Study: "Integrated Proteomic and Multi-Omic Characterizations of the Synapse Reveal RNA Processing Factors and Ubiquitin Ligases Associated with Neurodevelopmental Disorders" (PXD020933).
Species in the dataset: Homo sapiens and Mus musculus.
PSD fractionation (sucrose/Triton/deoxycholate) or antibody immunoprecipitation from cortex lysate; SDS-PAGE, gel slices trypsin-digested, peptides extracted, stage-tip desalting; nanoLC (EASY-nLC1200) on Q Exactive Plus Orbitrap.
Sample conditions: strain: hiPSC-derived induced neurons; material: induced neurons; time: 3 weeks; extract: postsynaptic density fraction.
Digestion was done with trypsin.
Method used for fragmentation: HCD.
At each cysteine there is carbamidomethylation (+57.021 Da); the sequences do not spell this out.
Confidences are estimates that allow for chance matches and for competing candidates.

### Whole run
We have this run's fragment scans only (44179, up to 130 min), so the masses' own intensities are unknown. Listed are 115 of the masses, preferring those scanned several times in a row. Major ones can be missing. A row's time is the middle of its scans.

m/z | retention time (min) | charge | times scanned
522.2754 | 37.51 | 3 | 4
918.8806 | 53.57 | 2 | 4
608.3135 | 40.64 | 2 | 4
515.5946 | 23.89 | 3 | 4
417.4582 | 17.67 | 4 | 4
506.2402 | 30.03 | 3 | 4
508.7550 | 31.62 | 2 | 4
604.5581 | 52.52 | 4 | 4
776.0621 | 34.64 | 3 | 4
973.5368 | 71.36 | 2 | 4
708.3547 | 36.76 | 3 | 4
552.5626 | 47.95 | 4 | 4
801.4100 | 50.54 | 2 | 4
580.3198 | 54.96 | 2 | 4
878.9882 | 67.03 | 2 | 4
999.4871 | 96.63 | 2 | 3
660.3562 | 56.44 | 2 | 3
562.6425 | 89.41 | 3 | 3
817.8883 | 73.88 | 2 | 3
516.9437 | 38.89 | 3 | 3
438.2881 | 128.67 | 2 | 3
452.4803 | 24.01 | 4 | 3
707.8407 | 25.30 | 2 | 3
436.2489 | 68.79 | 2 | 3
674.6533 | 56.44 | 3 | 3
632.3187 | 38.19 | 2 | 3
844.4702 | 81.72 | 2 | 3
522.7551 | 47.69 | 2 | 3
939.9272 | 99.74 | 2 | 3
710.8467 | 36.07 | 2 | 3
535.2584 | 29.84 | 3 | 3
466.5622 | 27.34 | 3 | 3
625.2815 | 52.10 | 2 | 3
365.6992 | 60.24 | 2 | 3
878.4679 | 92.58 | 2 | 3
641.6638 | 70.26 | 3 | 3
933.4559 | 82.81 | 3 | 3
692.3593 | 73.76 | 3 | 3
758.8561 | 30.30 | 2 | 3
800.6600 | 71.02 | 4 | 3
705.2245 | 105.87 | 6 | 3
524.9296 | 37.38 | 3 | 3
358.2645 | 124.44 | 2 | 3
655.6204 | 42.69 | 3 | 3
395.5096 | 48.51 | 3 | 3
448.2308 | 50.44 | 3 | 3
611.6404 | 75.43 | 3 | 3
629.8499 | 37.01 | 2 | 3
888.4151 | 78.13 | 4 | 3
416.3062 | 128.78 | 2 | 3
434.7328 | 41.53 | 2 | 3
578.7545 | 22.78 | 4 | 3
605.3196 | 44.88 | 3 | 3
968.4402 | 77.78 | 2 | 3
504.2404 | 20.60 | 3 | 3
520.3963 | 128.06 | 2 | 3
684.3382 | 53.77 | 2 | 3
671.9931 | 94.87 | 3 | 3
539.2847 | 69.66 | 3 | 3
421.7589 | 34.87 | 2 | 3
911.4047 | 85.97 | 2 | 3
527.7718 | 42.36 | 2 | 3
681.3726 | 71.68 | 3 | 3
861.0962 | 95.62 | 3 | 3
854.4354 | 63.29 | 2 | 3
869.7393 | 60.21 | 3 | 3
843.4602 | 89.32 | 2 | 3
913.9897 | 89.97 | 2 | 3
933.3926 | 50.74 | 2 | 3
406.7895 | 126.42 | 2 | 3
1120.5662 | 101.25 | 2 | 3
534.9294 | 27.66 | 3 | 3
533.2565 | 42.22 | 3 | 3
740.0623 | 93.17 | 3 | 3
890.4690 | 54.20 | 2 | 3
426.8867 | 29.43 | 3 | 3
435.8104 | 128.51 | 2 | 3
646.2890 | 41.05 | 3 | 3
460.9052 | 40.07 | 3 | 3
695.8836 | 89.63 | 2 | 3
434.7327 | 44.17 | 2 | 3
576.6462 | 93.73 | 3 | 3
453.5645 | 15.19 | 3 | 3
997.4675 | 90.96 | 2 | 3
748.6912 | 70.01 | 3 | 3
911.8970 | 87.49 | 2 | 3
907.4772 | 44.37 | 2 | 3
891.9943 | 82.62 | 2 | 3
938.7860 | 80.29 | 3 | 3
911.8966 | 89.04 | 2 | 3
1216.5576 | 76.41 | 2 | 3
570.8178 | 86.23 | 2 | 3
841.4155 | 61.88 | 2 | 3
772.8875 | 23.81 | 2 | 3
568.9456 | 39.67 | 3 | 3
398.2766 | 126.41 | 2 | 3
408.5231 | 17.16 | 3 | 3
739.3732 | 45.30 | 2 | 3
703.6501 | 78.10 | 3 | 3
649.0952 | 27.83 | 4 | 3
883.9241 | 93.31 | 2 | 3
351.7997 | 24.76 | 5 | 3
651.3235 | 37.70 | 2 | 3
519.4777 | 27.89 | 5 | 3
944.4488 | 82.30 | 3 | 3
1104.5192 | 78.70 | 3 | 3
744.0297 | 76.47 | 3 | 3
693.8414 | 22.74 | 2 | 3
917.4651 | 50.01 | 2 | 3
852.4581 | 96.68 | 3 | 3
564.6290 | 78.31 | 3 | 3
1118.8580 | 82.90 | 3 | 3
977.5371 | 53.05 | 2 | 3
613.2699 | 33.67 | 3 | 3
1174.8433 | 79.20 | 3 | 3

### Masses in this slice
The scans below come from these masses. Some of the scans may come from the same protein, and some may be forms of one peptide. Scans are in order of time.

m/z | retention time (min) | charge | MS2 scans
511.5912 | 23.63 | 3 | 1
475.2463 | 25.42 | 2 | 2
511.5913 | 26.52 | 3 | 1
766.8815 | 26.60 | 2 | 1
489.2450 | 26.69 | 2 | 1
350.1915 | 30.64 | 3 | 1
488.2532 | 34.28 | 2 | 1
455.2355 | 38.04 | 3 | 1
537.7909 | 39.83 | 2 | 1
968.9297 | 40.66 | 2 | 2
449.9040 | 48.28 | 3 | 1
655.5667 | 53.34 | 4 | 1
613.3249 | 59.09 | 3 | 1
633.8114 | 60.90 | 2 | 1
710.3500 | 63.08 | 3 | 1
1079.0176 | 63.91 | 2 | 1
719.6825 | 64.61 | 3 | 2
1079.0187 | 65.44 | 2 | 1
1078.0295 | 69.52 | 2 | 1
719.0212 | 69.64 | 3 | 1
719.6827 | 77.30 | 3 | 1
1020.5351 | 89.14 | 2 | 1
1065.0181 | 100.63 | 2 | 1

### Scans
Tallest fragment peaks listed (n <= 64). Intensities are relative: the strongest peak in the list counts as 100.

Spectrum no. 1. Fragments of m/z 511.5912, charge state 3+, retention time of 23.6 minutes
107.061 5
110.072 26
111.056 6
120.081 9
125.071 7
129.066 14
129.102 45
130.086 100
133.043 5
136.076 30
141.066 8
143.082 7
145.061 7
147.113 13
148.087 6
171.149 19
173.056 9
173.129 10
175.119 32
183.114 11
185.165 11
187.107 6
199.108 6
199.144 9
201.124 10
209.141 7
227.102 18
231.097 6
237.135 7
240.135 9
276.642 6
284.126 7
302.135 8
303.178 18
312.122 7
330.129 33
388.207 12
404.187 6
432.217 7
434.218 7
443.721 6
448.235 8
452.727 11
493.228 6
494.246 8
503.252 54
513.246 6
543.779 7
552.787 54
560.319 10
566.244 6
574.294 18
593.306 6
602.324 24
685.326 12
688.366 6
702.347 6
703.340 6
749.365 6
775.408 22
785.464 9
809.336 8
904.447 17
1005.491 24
Assignment: EEAVVMVEVNQSAK, high, 90%
Peak identities: 147.113: y1, 775.408: y7, 388.207: y7(2+), 1005.491: y9, 503.252: y9(2+), 552.787: y10(2+), 602.324: y11(2+), 330.129: b3, 129.102: y1-H2O, 130.086: y1-NH3, 201.124: y2-NH3, 494.246: y9-H2O(2+), 543.779: y10-H2O(2+), 312.122: b3-H2O, 231.097: a2, 302.135: a3, 171.149: internal-VV-CO, 199.144: internal-VV

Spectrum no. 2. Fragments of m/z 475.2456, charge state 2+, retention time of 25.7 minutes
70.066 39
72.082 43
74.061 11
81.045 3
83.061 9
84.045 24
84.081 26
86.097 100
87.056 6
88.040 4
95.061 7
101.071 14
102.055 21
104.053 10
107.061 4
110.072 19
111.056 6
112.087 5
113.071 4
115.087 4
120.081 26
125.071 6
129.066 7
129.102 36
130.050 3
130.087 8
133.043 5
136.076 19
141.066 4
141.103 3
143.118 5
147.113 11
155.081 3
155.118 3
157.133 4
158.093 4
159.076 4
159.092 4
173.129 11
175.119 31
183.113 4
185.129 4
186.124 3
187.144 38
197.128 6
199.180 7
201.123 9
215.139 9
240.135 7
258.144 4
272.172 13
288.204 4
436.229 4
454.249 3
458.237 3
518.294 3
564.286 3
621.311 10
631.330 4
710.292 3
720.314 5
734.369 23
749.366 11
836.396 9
Assignment: LSGAGGAGGFR, very high, 99%
Peak identities: 175.119: y1, 436.229: y4, 564.286: y6, 621.311: y7, 749.366: y9, 836.396: y10, 201.123: b2, 258.144: b3, 158.093: y1-NH3, 183.113: b2-H2O, 240.135: b3-H2O, 173.129: a2, 86.097: L/I immonium, 112.087: R-NH3 immonium, 120.081: F immonium

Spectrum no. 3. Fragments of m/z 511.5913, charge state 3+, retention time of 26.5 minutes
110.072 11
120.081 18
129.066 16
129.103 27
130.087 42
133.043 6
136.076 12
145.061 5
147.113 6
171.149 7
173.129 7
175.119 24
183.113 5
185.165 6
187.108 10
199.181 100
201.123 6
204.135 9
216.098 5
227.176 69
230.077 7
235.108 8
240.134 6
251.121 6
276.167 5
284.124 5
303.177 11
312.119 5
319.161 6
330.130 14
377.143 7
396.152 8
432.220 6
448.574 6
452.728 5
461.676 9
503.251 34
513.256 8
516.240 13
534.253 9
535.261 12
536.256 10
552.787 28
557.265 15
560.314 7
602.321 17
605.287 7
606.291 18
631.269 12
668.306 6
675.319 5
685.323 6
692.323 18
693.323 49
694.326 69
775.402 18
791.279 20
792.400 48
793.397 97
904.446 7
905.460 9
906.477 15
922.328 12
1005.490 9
The same precursor as scan 1, but 3 min later. The peaks in common include scan 1's b3, y1, y7, y9, y9(2+), y10(2+) and y11(2+).
Assignment: EEAVVMVEVNQSAK, high, 90%
Peak identities: 147.113: y1, 775.402: y7, 1005.490: y9, 503.251: y9(2+), 552.787: y10(2+), 602.321: y11(2+), 330.130: b3, 129.103: y1-H2O, 130.087: y1-NH3, 201.123: y2-NH3, 312.119: b3-H2O

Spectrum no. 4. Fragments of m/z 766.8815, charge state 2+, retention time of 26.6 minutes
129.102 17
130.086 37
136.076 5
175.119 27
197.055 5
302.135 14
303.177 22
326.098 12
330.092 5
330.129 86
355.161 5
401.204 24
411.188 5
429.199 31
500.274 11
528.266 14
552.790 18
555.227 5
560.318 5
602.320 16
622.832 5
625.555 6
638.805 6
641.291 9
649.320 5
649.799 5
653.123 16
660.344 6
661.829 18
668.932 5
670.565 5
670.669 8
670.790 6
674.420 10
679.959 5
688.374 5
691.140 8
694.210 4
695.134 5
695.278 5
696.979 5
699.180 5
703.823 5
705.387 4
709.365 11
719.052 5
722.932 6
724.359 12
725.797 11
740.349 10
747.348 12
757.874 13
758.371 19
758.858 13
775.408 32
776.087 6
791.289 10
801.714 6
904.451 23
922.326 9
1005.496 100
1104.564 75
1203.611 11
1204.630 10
The same neutral mass as scan 1, at another charge, but 3 min later. The peaks in common include that scan's b3, y7, y9, y10(2+) and y11(2+).
Assignment: EEAVVMVEVNQSAK, moderate, 70% / anything else, very low, 30%
Peak identities: 775.408: y7, 1005.496: y9, 1104.564: y10, 552.790: y10(2+), 602.320: y11(2+), 330.129: b3, 429.199: b4, 528.266: b5, 758.371: b7, 129.102: y1-H2O, 130.086: y1-NH3, 411.188: b4-H2O, 641.291: b6-H2O, 302.135: a3, 401.204: a4, 500.274: a5, 757.874: prec-H2O(2+)

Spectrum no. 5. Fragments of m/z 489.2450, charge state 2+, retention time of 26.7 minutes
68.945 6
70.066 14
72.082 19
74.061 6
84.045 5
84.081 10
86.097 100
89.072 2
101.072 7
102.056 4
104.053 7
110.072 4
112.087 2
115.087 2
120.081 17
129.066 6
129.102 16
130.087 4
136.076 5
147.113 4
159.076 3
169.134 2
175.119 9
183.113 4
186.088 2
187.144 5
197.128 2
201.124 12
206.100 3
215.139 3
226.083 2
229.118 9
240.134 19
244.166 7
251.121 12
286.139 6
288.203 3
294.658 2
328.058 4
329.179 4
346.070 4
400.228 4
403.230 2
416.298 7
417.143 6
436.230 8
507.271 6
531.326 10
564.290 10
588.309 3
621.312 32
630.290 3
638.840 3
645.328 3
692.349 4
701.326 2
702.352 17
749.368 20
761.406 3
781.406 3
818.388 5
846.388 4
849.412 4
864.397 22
Relative to scan 2, this peptide measures about 28.00 Da heavier. Shared peaks include that scan's y1, y4, y6, y7 and y9. Moved by the same mass: scan 2's b2 to 229.118, b3 to 286.139, y10 to 864.397.
Assignment: LS(fo)GAGGAGGFR, high, 90%
Peak identities: 175.119: y1, 436.230: y4, 507.271: y5, 564.290: y6, 621.312: y7, 692.349: y8, 749.368: y9, 864.397: y10, 229.118: b2, 286.139: b3, 846.388: y10-H2O, 201.124: a2, 101.072: internal-GA-CO, 129.066: internal-GA, 186.088: internal-GAG, 86.097: L/I immonium, 112.087: R-NH3 immonium, 120.081: F immonium

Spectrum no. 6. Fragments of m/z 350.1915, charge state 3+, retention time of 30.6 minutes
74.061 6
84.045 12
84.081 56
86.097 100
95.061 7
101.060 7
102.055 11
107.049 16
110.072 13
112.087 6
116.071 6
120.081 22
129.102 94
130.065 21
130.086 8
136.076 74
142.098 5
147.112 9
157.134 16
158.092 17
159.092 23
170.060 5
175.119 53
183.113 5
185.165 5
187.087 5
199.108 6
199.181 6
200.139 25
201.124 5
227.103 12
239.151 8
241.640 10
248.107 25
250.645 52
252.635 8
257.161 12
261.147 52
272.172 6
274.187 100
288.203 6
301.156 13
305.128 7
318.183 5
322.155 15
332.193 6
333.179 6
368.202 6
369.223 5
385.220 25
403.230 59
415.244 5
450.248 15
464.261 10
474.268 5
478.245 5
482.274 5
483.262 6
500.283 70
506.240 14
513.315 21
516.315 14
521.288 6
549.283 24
Assignment: AKWYPEVR, very high, 98%
Peak identities: 175.119: y1, 274.187: y2, 403.230: y3, 500.283: y4, 250.645: y4(2+), 200.139: b2, 549.283: b4, 158.092: y1-NH3, 257.161: y2-NH3, 385.220: y3-H2O, 482.274: y4-H2O, 241.640: y4-H2O(2+), 183.113: b2-NH3, 521.288: a4, 199.108: internal-PE-CO, 227.103: internal-PE, 478.245: internal-KWY, 84.045: E-H2O immonium, 84.081: K-NH3 immonium, 102.055: E immonium, 112.087: R-NH3 immonium, 136.076: Y immonium, 159.092: W immonium

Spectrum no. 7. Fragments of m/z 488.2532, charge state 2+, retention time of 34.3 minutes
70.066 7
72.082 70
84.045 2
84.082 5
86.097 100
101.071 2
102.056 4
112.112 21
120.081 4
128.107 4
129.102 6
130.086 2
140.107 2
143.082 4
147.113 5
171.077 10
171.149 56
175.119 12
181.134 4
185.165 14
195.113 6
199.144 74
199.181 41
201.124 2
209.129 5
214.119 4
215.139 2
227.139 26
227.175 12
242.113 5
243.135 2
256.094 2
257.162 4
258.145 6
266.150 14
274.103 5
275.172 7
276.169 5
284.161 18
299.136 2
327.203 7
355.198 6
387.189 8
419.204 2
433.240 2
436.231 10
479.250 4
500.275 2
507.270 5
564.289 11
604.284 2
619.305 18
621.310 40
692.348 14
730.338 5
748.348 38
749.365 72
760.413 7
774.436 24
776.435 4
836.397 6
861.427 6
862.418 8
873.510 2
Compared with scan 2, the neutral mass is about 26.02 Da heavier. Shared peaks include scan 2's y1, y4, y6, y7, y9 and y10. Moved by the same mass: that scan's b2 to 227.139, b3 to 284.161.
Assignment: (+26)-LSGAGGAGGFR, high, 85% / anything else, very low, 15%
Peak identities: 175.119: y1, 436.231: y4, 507.270: y5, 564.289: y6, 621.310: y7, 692.348: y8, 749.365: y9, 836.397: y10, 140.107: b1, 227.139: b2, 284.161: b3, 355.198: b4, 419.204: y4-NH3, 604.284: y7-NH3, 209.129: b2-H2O, 266.150: b3-H2O, 112.112: a1, 199.144: a2, 327.203: a4, 479.250: prec-H2O(2+), 86.097: L/I immonium, 120.081: F immonium

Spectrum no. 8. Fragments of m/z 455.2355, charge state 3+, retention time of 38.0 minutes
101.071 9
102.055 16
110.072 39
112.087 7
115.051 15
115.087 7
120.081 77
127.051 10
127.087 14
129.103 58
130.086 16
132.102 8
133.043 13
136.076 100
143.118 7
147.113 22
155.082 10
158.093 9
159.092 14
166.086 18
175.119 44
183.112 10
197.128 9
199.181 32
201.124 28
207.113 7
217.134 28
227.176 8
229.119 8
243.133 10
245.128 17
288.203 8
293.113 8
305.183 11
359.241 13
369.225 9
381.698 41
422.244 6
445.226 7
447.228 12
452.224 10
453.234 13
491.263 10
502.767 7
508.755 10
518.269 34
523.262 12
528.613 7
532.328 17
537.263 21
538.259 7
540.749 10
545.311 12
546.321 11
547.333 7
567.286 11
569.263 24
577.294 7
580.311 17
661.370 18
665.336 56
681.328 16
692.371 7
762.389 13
Assignment: LLGPCM(ox)EIMKR, low, 50% / LLGPCMEIM(ox)KR, very low, 35%
Peak identities, taking the likeliest candidate: 175.119: y1, 547.333: y4, 540.749: y8(2+), 569.263: y9(2+), 227.176: b2, 158.093: y1-NH3, 508.755: y8-CH4SO(2+), 537.263: y9-CH4SO(2+), 523.262: b5-H2O, 199.181: a2, 102.055: E immonium, 112.087: R-NH3 immonium, 133.043: C(cam) immonium

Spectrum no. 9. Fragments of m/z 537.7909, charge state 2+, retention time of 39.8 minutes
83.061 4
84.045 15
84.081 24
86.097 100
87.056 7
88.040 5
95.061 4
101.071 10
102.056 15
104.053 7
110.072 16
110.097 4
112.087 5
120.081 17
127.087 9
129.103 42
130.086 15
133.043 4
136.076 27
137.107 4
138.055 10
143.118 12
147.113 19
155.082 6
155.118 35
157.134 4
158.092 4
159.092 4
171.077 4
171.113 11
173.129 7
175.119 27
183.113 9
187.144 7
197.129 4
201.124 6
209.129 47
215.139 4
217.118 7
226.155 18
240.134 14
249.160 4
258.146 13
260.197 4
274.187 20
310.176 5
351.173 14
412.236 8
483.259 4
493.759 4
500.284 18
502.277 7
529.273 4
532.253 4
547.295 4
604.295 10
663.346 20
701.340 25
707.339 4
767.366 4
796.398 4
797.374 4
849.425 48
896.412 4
Relative to scan 6, this peptide measures about 26.01 Da heavier. Shared peaks include scan 6's y1, y2 and y4. Moved by the same mass: that scan's b2 to 226.155.
Assignment: (+26)-AKWYPEVR, moderate, 70% / anything else, very low, 30%
Peak identities: 175.119: y1, 274.187: y2, 500.284: y4, 663.346: y5, 849.425: y6, 226.155: b2, 412.236: b3, 158.092: y1-NH3, 483.259: y4-NH3, 209.129: b2-NH3, 529.273: prec-NH3(2+), 84.045: E-H2O immonium, 84.081: K-NH3 immonium, 102.056: E immonium, 112.087: R-NH3 immonium, 136.076: Y immonium, 159.092: W immonium

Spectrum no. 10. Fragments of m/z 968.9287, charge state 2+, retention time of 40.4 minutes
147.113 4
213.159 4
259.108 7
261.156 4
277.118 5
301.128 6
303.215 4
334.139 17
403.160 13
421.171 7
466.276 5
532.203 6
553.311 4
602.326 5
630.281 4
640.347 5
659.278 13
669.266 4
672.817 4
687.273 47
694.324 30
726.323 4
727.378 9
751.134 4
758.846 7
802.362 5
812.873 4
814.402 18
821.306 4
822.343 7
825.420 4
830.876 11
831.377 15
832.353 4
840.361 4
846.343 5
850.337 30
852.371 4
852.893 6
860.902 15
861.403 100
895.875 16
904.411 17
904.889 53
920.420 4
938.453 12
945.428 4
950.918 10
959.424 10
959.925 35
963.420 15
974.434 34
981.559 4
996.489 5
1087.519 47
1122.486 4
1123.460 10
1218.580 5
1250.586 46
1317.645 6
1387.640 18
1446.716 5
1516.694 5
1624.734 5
Assignment: (ac)-SFGSEHYLCSSSSYRK, very high, 99%
Peak identities: 147.113: y1, 303.215: y2, 466.276: y3, 553.311: y4, 640.347: y5, 727.378: y6, 814.402: y7, 974.434: y8, 1087.519: y9, 1250.586: y10, 1387.640: y11, 694.324: y11(2+), 1516.694: y12, 758.846: y12(2+), 802.362: y13(2+), 830.876: y14(2+), 904.411: y15(2+), 277.118: b2, 334.139: b3, 421.171: b4, 687.273: b6, 850.337: b7, 963.420: b8, 1123.460: b9, 895.875: b15(2+), 259.108: b2-H2O, 403.160: b4-H2O, 532.203: b5-H2O, 669.266: b6-H2O, 659.278: a6, 822.343: a7, 959.925: prec-H2O(2+), 301.128: internal-HY, 831.377: y14(2+)+i

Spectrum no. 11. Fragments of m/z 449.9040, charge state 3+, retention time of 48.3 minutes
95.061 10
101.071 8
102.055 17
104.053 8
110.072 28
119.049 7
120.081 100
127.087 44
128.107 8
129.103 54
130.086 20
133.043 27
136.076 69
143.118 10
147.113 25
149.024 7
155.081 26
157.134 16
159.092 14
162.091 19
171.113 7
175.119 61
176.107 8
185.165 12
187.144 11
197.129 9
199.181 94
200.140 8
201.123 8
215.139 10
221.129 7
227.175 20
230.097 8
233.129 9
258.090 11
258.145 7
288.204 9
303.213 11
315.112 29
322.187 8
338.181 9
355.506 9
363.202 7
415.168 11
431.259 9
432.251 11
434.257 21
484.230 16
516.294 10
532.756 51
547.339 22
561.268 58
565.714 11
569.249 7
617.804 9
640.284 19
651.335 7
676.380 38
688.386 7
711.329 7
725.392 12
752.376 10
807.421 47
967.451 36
Assignment: LLGPCMEIMKR, very high, 99%
Peak identities: 175.119: y1, 303.213: y2, 434.257: y3, 547.339: y4, 676.380: y5, 807.421: y6, 967.451: y7, 484.230: y7(2+), 532.756: y8(2+), 355.506: y8(3+), 561.268: y9(2+), 617.804: y10(2+), 227.175: b2, 199.181: a2, 315.112: internal-GPC, 102.055: E immonium, 104.053: M immonium, 133.043: C(cam) immonium

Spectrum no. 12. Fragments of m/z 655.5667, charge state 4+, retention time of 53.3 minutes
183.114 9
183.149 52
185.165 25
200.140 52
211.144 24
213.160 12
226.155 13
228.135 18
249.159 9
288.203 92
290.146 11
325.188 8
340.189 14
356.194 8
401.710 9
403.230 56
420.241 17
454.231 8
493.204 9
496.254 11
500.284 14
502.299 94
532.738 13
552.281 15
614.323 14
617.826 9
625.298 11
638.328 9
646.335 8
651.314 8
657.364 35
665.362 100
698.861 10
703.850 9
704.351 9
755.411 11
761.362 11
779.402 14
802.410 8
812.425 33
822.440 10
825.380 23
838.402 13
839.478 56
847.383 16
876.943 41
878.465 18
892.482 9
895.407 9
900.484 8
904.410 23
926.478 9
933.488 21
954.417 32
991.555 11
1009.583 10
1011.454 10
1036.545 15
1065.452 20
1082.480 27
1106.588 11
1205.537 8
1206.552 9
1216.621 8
Assignment: LVKDGEHVIDQGDDGDNFYVIDR, very high, 99%
Peak identities: 290.146: y2, 403.230: y3, 502.299: y4, 665.362: y5, 812.425: y6, 926.478: y7, 1082.480: y19(2+), 213.160: b2, 779.402: b7, 878.465: b8, 991.555: b9, 1106.588: b10, 617.826: b11(2+), 646.335: b12(2+), 703.850: b13(2+), 761.362: b14(2+), 847.383: b16(2+), 904.410: b17(2+), 1216.621: b11-H2O, 895.407: b17-H2O(2+), 185.165: a2, 651.314: prec-NH3(4+), 704.351: b13(2+)+i
Looks chimeric with: PLENLEEEGLPKNPDLR/3 at m/z 655.01, with 211.144: b2, 288.203: y2, 340.189: b3, 454.231: b4, 500.284: y4, 614.323: y5, 839.478: y7, 1009.583: y9

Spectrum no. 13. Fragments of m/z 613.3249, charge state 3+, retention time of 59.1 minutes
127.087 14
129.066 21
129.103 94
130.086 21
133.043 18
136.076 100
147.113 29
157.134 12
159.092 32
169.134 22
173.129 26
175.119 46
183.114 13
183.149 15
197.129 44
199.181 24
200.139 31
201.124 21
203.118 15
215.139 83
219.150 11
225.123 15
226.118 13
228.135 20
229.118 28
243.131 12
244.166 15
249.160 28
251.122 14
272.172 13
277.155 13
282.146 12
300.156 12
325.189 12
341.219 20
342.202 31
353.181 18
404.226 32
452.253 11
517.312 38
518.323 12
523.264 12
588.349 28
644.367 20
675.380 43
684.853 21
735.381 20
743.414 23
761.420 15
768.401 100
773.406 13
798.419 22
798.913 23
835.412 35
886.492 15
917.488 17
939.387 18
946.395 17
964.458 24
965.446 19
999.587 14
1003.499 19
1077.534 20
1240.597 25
Assignment: EIGAVKYLECSALTQR, very high, 99%
Peak identities: 175.119: y1, 404.226: y3, 517.312: y4, 588.349: y5, 675.380: y6, 835.412: y7, 964.458: y8, 1077.534: y9, 1240.597: y10, 684.853: y11(2+), 798.419: y14(2+), 243.131: b2, 300.156: b3, 761.420: b7, 768.401: b14(2+), 225.123: b2-H2O, 282.146: b3-H2O, 353.181: b4-H2O, 452.253: b5-H2O, 743.414: b7-H2O, 215.139: a2, 129.066: internal-GA, 228.135: internal-GAV, 249.160: internal-YL-CO, 277.155: internal-YL, 341.219: internal-IGAV, 133.043: C(cam) immonium, 136.076: Y immonium, 798.913: y14(2+)+i

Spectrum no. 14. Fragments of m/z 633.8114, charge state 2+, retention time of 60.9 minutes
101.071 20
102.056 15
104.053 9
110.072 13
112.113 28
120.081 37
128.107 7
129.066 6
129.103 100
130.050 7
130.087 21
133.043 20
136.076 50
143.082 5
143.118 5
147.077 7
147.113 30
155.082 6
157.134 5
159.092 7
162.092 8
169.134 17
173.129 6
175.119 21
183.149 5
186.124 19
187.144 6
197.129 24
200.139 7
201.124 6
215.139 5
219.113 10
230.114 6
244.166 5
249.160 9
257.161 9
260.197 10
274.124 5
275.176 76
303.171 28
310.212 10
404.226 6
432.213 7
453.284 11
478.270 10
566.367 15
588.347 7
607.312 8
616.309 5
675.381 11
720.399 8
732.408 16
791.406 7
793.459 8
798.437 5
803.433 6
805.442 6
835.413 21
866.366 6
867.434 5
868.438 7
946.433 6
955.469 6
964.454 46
Compared with scan 13, the neutral mass is about 571.34 Da lighter. The peaks in common include scan 13's y1, y3, y5, y6 and y7.
Assignment: (+26)-YLECSALTQR, moderate, 75% / anything else, very low, 25%
Peak identities: 175.119: y1, 404.226: y3, 588.347: y5, 675.381: y6, 835.413: y7, 303.171: b2, 432.213: b3, 964.454: b8, 946.433: b8-H2O, 162.092: a1, 275.176: a2, 101.071: Q immonium, 102.056: E immonium, 133.043: C(cam) immonium, 136.076: Y immonium

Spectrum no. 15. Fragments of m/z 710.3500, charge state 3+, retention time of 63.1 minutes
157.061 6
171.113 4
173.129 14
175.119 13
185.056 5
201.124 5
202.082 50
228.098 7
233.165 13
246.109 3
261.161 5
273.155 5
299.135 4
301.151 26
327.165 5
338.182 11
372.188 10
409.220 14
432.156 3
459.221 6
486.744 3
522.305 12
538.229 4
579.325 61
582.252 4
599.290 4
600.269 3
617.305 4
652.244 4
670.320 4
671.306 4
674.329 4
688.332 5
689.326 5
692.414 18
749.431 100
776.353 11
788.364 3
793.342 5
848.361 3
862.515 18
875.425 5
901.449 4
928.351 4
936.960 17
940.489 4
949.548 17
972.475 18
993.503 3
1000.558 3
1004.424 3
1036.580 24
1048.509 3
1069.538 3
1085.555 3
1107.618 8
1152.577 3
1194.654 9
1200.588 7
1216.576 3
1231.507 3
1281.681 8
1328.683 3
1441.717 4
Assignment: SNVASSAACSSASSLGLGLAYR, very high, 99%
Peak identities: 175.119: y1, 338.182: y2, 409.220: y3, 522.305: y4, 579.325: y5, 692.414: y6, 749.431: y7, 862.515: y8, 949.548: y9, 1036.580: y10, 1107.618: y11, 1194.654: y12, 1281.681: y13, 1441.717: y14, 202.082: b2, 301.151: b3, 372.188: b4, 459.221: b5, 688.332: b8, 848.361: b9, 185.056: b2-NH3, 600.269: b7-NH3, 670.320: b8-H2O, 671.306: b8-NH3, 273.155: a3, 171.113: internal-VA, 173.129: internal-SL-CO, 201.124: internal-SL, 228.098: internal-ASS-H2O, 246.109: internal-ASS

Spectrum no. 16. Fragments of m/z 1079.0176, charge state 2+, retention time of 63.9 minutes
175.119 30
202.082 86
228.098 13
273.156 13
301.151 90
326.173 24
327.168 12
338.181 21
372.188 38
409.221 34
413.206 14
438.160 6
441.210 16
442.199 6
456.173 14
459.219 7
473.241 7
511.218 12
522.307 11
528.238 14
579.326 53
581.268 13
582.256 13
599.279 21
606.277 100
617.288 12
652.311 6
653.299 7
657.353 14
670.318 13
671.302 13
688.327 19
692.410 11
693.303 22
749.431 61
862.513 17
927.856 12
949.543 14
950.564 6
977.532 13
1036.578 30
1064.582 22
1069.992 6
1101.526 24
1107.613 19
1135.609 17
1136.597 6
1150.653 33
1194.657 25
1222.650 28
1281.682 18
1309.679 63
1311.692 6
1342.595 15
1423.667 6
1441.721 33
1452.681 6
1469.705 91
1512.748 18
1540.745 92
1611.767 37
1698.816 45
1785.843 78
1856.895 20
Assignment: SNVASSAACSS(fo)ASSLGLGLAYR, very low, 30% / SNVASSAACS(fo)SASSLGLGLAYR, very low, 25% / SNVASSAACSSAS(fo)SLGLGLAYR, very low, 20% / SNVASSAACSSASS(fo)LGLGLAYR, very low, 10%
Peak identities, taking the likeliest candidate: 175.119: y1, 338.181: y2, 409.221: y3, 522.307: y4, 579.326: y5, 692.410: y6, 749.431: y7, 862.513: y8, 949.543: y9, 1036.578: y10, 1107.613: y11, 1222.650: y12, 1309.679: y13, 1469.705: y14, 1540.745: y15, 1611.767: y16, 1698.816: y17, 1785.843: y18, 1856.895: y19, 202.082: b2, 301.151: b3, 372.188: b4, 459.219: b5, 617.288: b7, 688.327: b8, 1452.681: y14-NH3, 441.210: b5-H2O, 442.199: b5-NH3, 528.238: b6-H2O, 599.279: b7-H2O, 670.318: b8-H2O, 671.302: b8-NH3, 273.156: a3

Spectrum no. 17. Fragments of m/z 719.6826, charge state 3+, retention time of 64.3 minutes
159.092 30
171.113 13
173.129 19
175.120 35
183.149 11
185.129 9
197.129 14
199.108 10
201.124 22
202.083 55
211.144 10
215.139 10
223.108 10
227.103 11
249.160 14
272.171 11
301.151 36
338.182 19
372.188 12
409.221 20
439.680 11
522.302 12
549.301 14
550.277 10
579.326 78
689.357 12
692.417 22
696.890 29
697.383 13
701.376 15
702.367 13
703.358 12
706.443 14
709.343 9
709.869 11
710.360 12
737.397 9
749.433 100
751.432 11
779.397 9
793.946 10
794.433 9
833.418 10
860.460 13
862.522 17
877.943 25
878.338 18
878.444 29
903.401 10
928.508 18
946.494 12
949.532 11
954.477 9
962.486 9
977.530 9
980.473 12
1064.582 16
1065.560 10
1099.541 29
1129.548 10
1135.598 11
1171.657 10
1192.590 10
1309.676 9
Assignment: SNVASSAACSSASS(fo)LGLGLAYR, low, 50% / SNVASSAACSSAS(fo)SLGLGLAYR, low, 40%
Peak identities, taking the likeliest candidate: 175.120: y1, 338.182: y2, 409.221: y3, 522.302: y4, 579.326: y5, 692.417: y6, 749.433: y7, 862.522: y8, 1064.582: y10, 1309.676: y13, 202.083: b2, 301.151: b3, 372.188: b4, 171.113: internal-VA, 185.129: internal-LA

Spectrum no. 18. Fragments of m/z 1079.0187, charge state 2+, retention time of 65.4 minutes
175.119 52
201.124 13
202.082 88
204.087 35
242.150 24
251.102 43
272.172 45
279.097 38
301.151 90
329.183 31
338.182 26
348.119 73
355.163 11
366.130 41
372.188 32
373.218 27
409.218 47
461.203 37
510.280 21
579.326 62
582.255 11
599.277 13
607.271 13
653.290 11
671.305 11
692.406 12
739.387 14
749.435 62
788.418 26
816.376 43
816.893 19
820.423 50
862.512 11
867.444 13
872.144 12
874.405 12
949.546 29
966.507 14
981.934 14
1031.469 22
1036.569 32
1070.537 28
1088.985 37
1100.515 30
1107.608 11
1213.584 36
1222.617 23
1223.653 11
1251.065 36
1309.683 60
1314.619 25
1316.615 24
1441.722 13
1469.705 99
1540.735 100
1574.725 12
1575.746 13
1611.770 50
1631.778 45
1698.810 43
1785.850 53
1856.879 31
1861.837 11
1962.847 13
Assignment: SNVASSAACSS(fo)ASSLGLGLAYR, low, 50% / SNVASSAACS(fo)SASSLGLGLAYR, low, 40%
Peak identities, taking the likeliest candidate: 175.119: y1, 338.182: y2, 409.218: y3, 579.326: y5, 692.406: y6, 749.435: y7, 862.512: y8, 949.546: y9, 1036.569: y10, 1107.608: y11, 1309.683: y13, 1469.705: y14, 1540.735: y15, 1611.770: y16, 1698.810: y17, 1785.850: y18, 1856.879: y19, 202.082: b2, 301.151: b3, 372.188: b4, 355.163: b4-NH3, 599.277: b7-H2O, 671.305: b8-NH3, 201.124: internal-SL, 242.150: internal-GLA

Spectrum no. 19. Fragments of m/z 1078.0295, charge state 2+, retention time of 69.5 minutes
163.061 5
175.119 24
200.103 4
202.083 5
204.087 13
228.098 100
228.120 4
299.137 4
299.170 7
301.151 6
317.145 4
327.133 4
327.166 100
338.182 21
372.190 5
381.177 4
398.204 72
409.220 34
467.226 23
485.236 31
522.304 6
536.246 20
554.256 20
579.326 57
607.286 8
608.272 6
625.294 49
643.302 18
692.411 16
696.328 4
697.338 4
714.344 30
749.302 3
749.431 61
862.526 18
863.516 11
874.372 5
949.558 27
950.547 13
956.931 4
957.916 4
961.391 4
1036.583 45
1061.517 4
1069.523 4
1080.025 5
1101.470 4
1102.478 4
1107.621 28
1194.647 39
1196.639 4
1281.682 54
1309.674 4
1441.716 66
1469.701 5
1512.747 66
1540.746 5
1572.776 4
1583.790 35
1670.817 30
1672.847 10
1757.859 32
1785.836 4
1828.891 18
Against scan 15, the neutral mass is about 26.02 Da heavier. The peaks in common include scan 15's y6, y7, y9, y10, y11, y12, y13 and y14. Moved by the same mass: scan 15's b2 to 228.098, b3 to 327.166, b4 to 398.204, b5 to 485.236, b8 to 714.344.
Assignment: (+26)-SNVASSAACSSASSLGLGLAYR, high, 85% / anything else, very low, 15%
Peak identities: 175.119: y1, 338.182: y2, 409.220: y3, 522.304: y4, 579.326: y5, 692.411: y6, 749.431: y7, 949.558: y9, 1036.583: y10, 1107.621: y11, 1194.647: y12, 1281.682: y13, 1441.716: y14, 1512.747: y15, 1583.790: y16, 1670.817: y17, 1757.859: y18, 1828.891: y19, 228.098: b2, 327.166: b3, 398.204: b4, 485.236: b5, 643.302: b7, 714.344: b8, 874.372: b9, 381.177: b4-NH3, 467.226: b5-H2O, 554.256: b6-H2O, 625.294: b7-H2O, 696.328: b8-H2O, 1101.470: b12-H2O, 200.103: a2, 299.170: a3, 1069.523: prec-NH3(2+), 317.145: internal-ASSA, 372.190: internal-NVAS, 1102.478: b12-H2O+i

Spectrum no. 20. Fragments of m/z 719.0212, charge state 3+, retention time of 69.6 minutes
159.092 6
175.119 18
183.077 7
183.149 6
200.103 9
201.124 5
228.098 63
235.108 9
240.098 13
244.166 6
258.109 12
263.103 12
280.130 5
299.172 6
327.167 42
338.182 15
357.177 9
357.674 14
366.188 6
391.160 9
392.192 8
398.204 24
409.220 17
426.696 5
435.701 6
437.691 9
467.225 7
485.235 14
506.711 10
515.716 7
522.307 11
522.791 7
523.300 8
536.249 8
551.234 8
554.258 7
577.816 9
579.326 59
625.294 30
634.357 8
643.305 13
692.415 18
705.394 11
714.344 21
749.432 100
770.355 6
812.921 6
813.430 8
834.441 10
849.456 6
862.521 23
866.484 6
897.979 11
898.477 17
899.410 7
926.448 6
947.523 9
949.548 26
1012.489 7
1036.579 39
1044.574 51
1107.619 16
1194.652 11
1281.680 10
The same neutral mass as scan 19, in a different charge state and at about the same time. Shared peaks include scan 19's y5, y6, y7, y9, y10, y11, y12 and y13.
Assignment: (+26)-SNVASSAACSSASSLGLGLAYR, high, 85% / anything else, very low, 15%
Peak identities: 175.119: y1, 338.182: y2, 409.220: y3, 522.307: y4, 579.326: y5, 692.415: y6, 749.432: y7, 862.521: y8, 949.548: y9, 1036.579: y10, 1107.619: y11, 1194.652: y12, 1281.680: y13, 228.098: b2, 327.167: b3, 398.204: b4, 485.235: b5, 643.305: b7, 714.344: b8, 392.192: y3-NH3, 467.225: b5-H2O, 554.258: b6-H2O, 625.294: b7-H2O, 200.103: a2, 299.172: a3, 201.124: internal-SL, 235.108: internal-AY

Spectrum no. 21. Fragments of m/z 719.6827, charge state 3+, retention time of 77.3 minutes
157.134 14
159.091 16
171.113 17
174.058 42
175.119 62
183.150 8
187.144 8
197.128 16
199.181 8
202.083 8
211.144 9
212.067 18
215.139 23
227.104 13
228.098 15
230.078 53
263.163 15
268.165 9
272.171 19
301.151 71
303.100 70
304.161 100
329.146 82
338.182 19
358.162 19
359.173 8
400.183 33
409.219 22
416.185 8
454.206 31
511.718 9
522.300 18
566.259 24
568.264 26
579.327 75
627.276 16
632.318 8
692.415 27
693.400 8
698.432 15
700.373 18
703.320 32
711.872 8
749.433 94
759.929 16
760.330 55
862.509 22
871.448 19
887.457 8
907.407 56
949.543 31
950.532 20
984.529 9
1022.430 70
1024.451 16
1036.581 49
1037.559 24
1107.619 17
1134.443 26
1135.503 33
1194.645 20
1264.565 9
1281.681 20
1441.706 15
Relative to scan 15, this peptide measures about 28.00 Da heavier. Shared peaks include scan 15's y7, y8, y9, y10, y11, y12, y13 and y14. Shifted by that mass: that scan's b2 to 230.078, b3 to 329.146, b4 to 400.183.
Assignment: (fo)-SNVASSAACSSASSLGLGLAYR, moderate, 75% / S(fo)NVASSAACSSASSLGLGLAYR, very low, 15%
Peak identities, taking the likeliest candidate: 175.119: y1, 338.182: y2, 409.219: y3, 522.300: y4, 579.327: y5, 692.415: y6, 749.433: y7, 862.509: y8, 949.543: y9, 1036.581: y10, 1107.619: y11, 1194.645: y12, 1281.681: y13, 1441.706: y14, 230.078: b2, 329.146: b3, 400.183: b4, 212.067: b2-H2O, 627.276: b7-H2O, 202.083: a2, 301.151: a3, 171.113: internal-VA

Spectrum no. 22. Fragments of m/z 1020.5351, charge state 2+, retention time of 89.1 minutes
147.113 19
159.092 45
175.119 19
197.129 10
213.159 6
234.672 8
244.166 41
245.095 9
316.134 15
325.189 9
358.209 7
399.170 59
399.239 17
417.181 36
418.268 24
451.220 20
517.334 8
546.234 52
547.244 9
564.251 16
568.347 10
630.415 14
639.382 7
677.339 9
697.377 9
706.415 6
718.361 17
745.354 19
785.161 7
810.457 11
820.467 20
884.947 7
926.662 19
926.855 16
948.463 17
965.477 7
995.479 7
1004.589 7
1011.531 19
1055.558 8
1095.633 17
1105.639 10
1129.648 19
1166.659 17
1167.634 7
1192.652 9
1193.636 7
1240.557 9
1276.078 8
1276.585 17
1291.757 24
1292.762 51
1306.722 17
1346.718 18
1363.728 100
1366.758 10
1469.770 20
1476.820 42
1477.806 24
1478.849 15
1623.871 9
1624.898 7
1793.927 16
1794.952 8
Assignment: (ac)-MAATFIGNSTAIQELFKR, high, 90%
Peak identities: 175.119: y1, 820.467: y6, 1004.589: y8, 1105.639: y9, 1192.652: y10, 1306.722: y11, 1363.728: y12, 1476.820: y13, 1623.871: y14, 245.095: b2, 316.134: b3, 417.181: b4, 564.251: b5, 677.339: b6, 1346.718: y12-NH3, 399.170: b4-H2O, 546.234: b5-H2O, 1011.531: prec-H2O(2+)

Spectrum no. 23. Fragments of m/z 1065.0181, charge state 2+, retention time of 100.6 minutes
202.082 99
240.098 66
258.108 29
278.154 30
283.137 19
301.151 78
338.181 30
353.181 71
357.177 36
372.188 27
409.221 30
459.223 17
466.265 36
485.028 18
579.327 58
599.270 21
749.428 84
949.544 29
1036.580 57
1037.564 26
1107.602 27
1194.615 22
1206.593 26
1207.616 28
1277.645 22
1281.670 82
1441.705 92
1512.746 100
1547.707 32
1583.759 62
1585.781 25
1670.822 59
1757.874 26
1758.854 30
Same neutral mass as scan 15, at another charge, but 38 min later. Shared peaks include that scan's y3, y5, y7, y9, y10, y11, y13 and y14.
Assignment: SNVASSAACSSASSLGLGLAYR, very high, 99%
Peak identities: 338.181: y2, 409.221: y3, 579.327: y5, 749.428: y7, 949.544: y9, 1036.580: y10, 1107.602: y11, 1281.670: y13, 1441.705: y14, 1512.746: y15, 1583.759: y16, 1670.822: y17, 1757.874: y18, 202.082: b2, 301.151: b3, 372.188: b4, 459.223: b5, 283.137: b3-H2O, 599.270: b7-H2O

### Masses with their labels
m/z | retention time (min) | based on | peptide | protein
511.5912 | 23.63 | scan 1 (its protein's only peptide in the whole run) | EEAVVMVEVNQSAK | CNTNAP3B (rests on one peptide)
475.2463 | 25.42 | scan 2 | LSGAGGAGGFR | INA
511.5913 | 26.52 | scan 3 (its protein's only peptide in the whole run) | EEAVVMVEVNQSAK | CNTNAP3B (rests on one peptide)
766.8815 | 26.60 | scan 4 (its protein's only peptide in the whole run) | EEAVVMVEVNQSAK (uncertain) | CNTNAP3B, if the peptide is right (rests on one peptide)
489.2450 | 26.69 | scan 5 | LS(fo)GAGGAGGFR | INA
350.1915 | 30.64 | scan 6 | AKWYPEVR | RAC1 (or a close relative)
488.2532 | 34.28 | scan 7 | (+26)-LSGAGGAGGFR | INA
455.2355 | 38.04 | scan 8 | LLGPCM(ox)EIMKR (site uncertain) | PRKAR2B
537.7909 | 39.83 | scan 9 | (+26)-AKWYPEVR (uncertain) | RAC1 (or a close relative), if the peptide is right
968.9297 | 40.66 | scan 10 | (ac)-SFGSEHYLCSSSSYRK | INA
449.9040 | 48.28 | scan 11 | LLGPCMEIMKR | PRKAR2B
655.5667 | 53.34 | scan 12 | LVKDGEHVIDQGDDGDNFYVIDR | PRKAR2B
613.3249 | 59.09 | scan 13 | EIGAVKYLECSALTQR | RAC1
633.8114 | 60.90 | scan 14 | (+26)-YLECSALTQR (uncertain) | RAC1 (or a close relative), if the peptide is right
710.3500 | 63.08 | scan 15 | SNVASSAACSSASSLGLGLAYR | INA
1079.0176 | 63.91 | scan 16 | SNVASSAACSS(fo)ASSLGLGLAYR (site uncertain) | INA
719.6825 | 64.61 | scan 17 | SNVASSAACSSASS(fo)LGLGLAYR (site uncertain) | INA
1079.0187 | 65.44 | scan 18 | SNVASSAACSS(fo)ASSLGLGLAYR (site uncertain) | INA
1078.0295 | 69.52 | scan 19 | (+26)-SNVASSAACSSASSLGLGLAYR | INA
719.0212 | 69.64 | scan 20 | (+26)-SNVASSAACSSASSLGLGLAYR | INA
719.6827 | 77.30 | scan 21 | (fo)-SNVASSAACSSASSLGLGLAYR (site uncertain) | INA
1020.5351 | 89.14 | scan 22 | (ac)-MAATFIGNSTAIQELFKR | TUBB4A
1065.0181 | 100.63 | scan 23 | SNVASSAACSSASSLGLGLAYR | INA

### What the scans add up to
- Scans 2, 5, 7, 10, 15, 16, 17, 18, 19, 20, 21 and 23: 3 peptides of Alpha-internexin (INA, Q16352). These scans cover residues 2-17, 29-39 and 46-67 of its 499 residues.
- Scans 6 and 13: 2 peptides of Ras-related C3 botulinum toxin substrate 1 (RAC1, P63000). These scans cover residues 95-102 and 148-163 of its 192 residues. 1 of the peptides could also come from a close relative. Scans 9 and 14 may belong here too.
- Scans 8, 11 and 12: 2 peptides of cAMP-dependent protein kinase type II-beta regulatory subunit (PRKAR2B, P31323). These scans cover residues 174-196 and 384-394 of its 418 residues.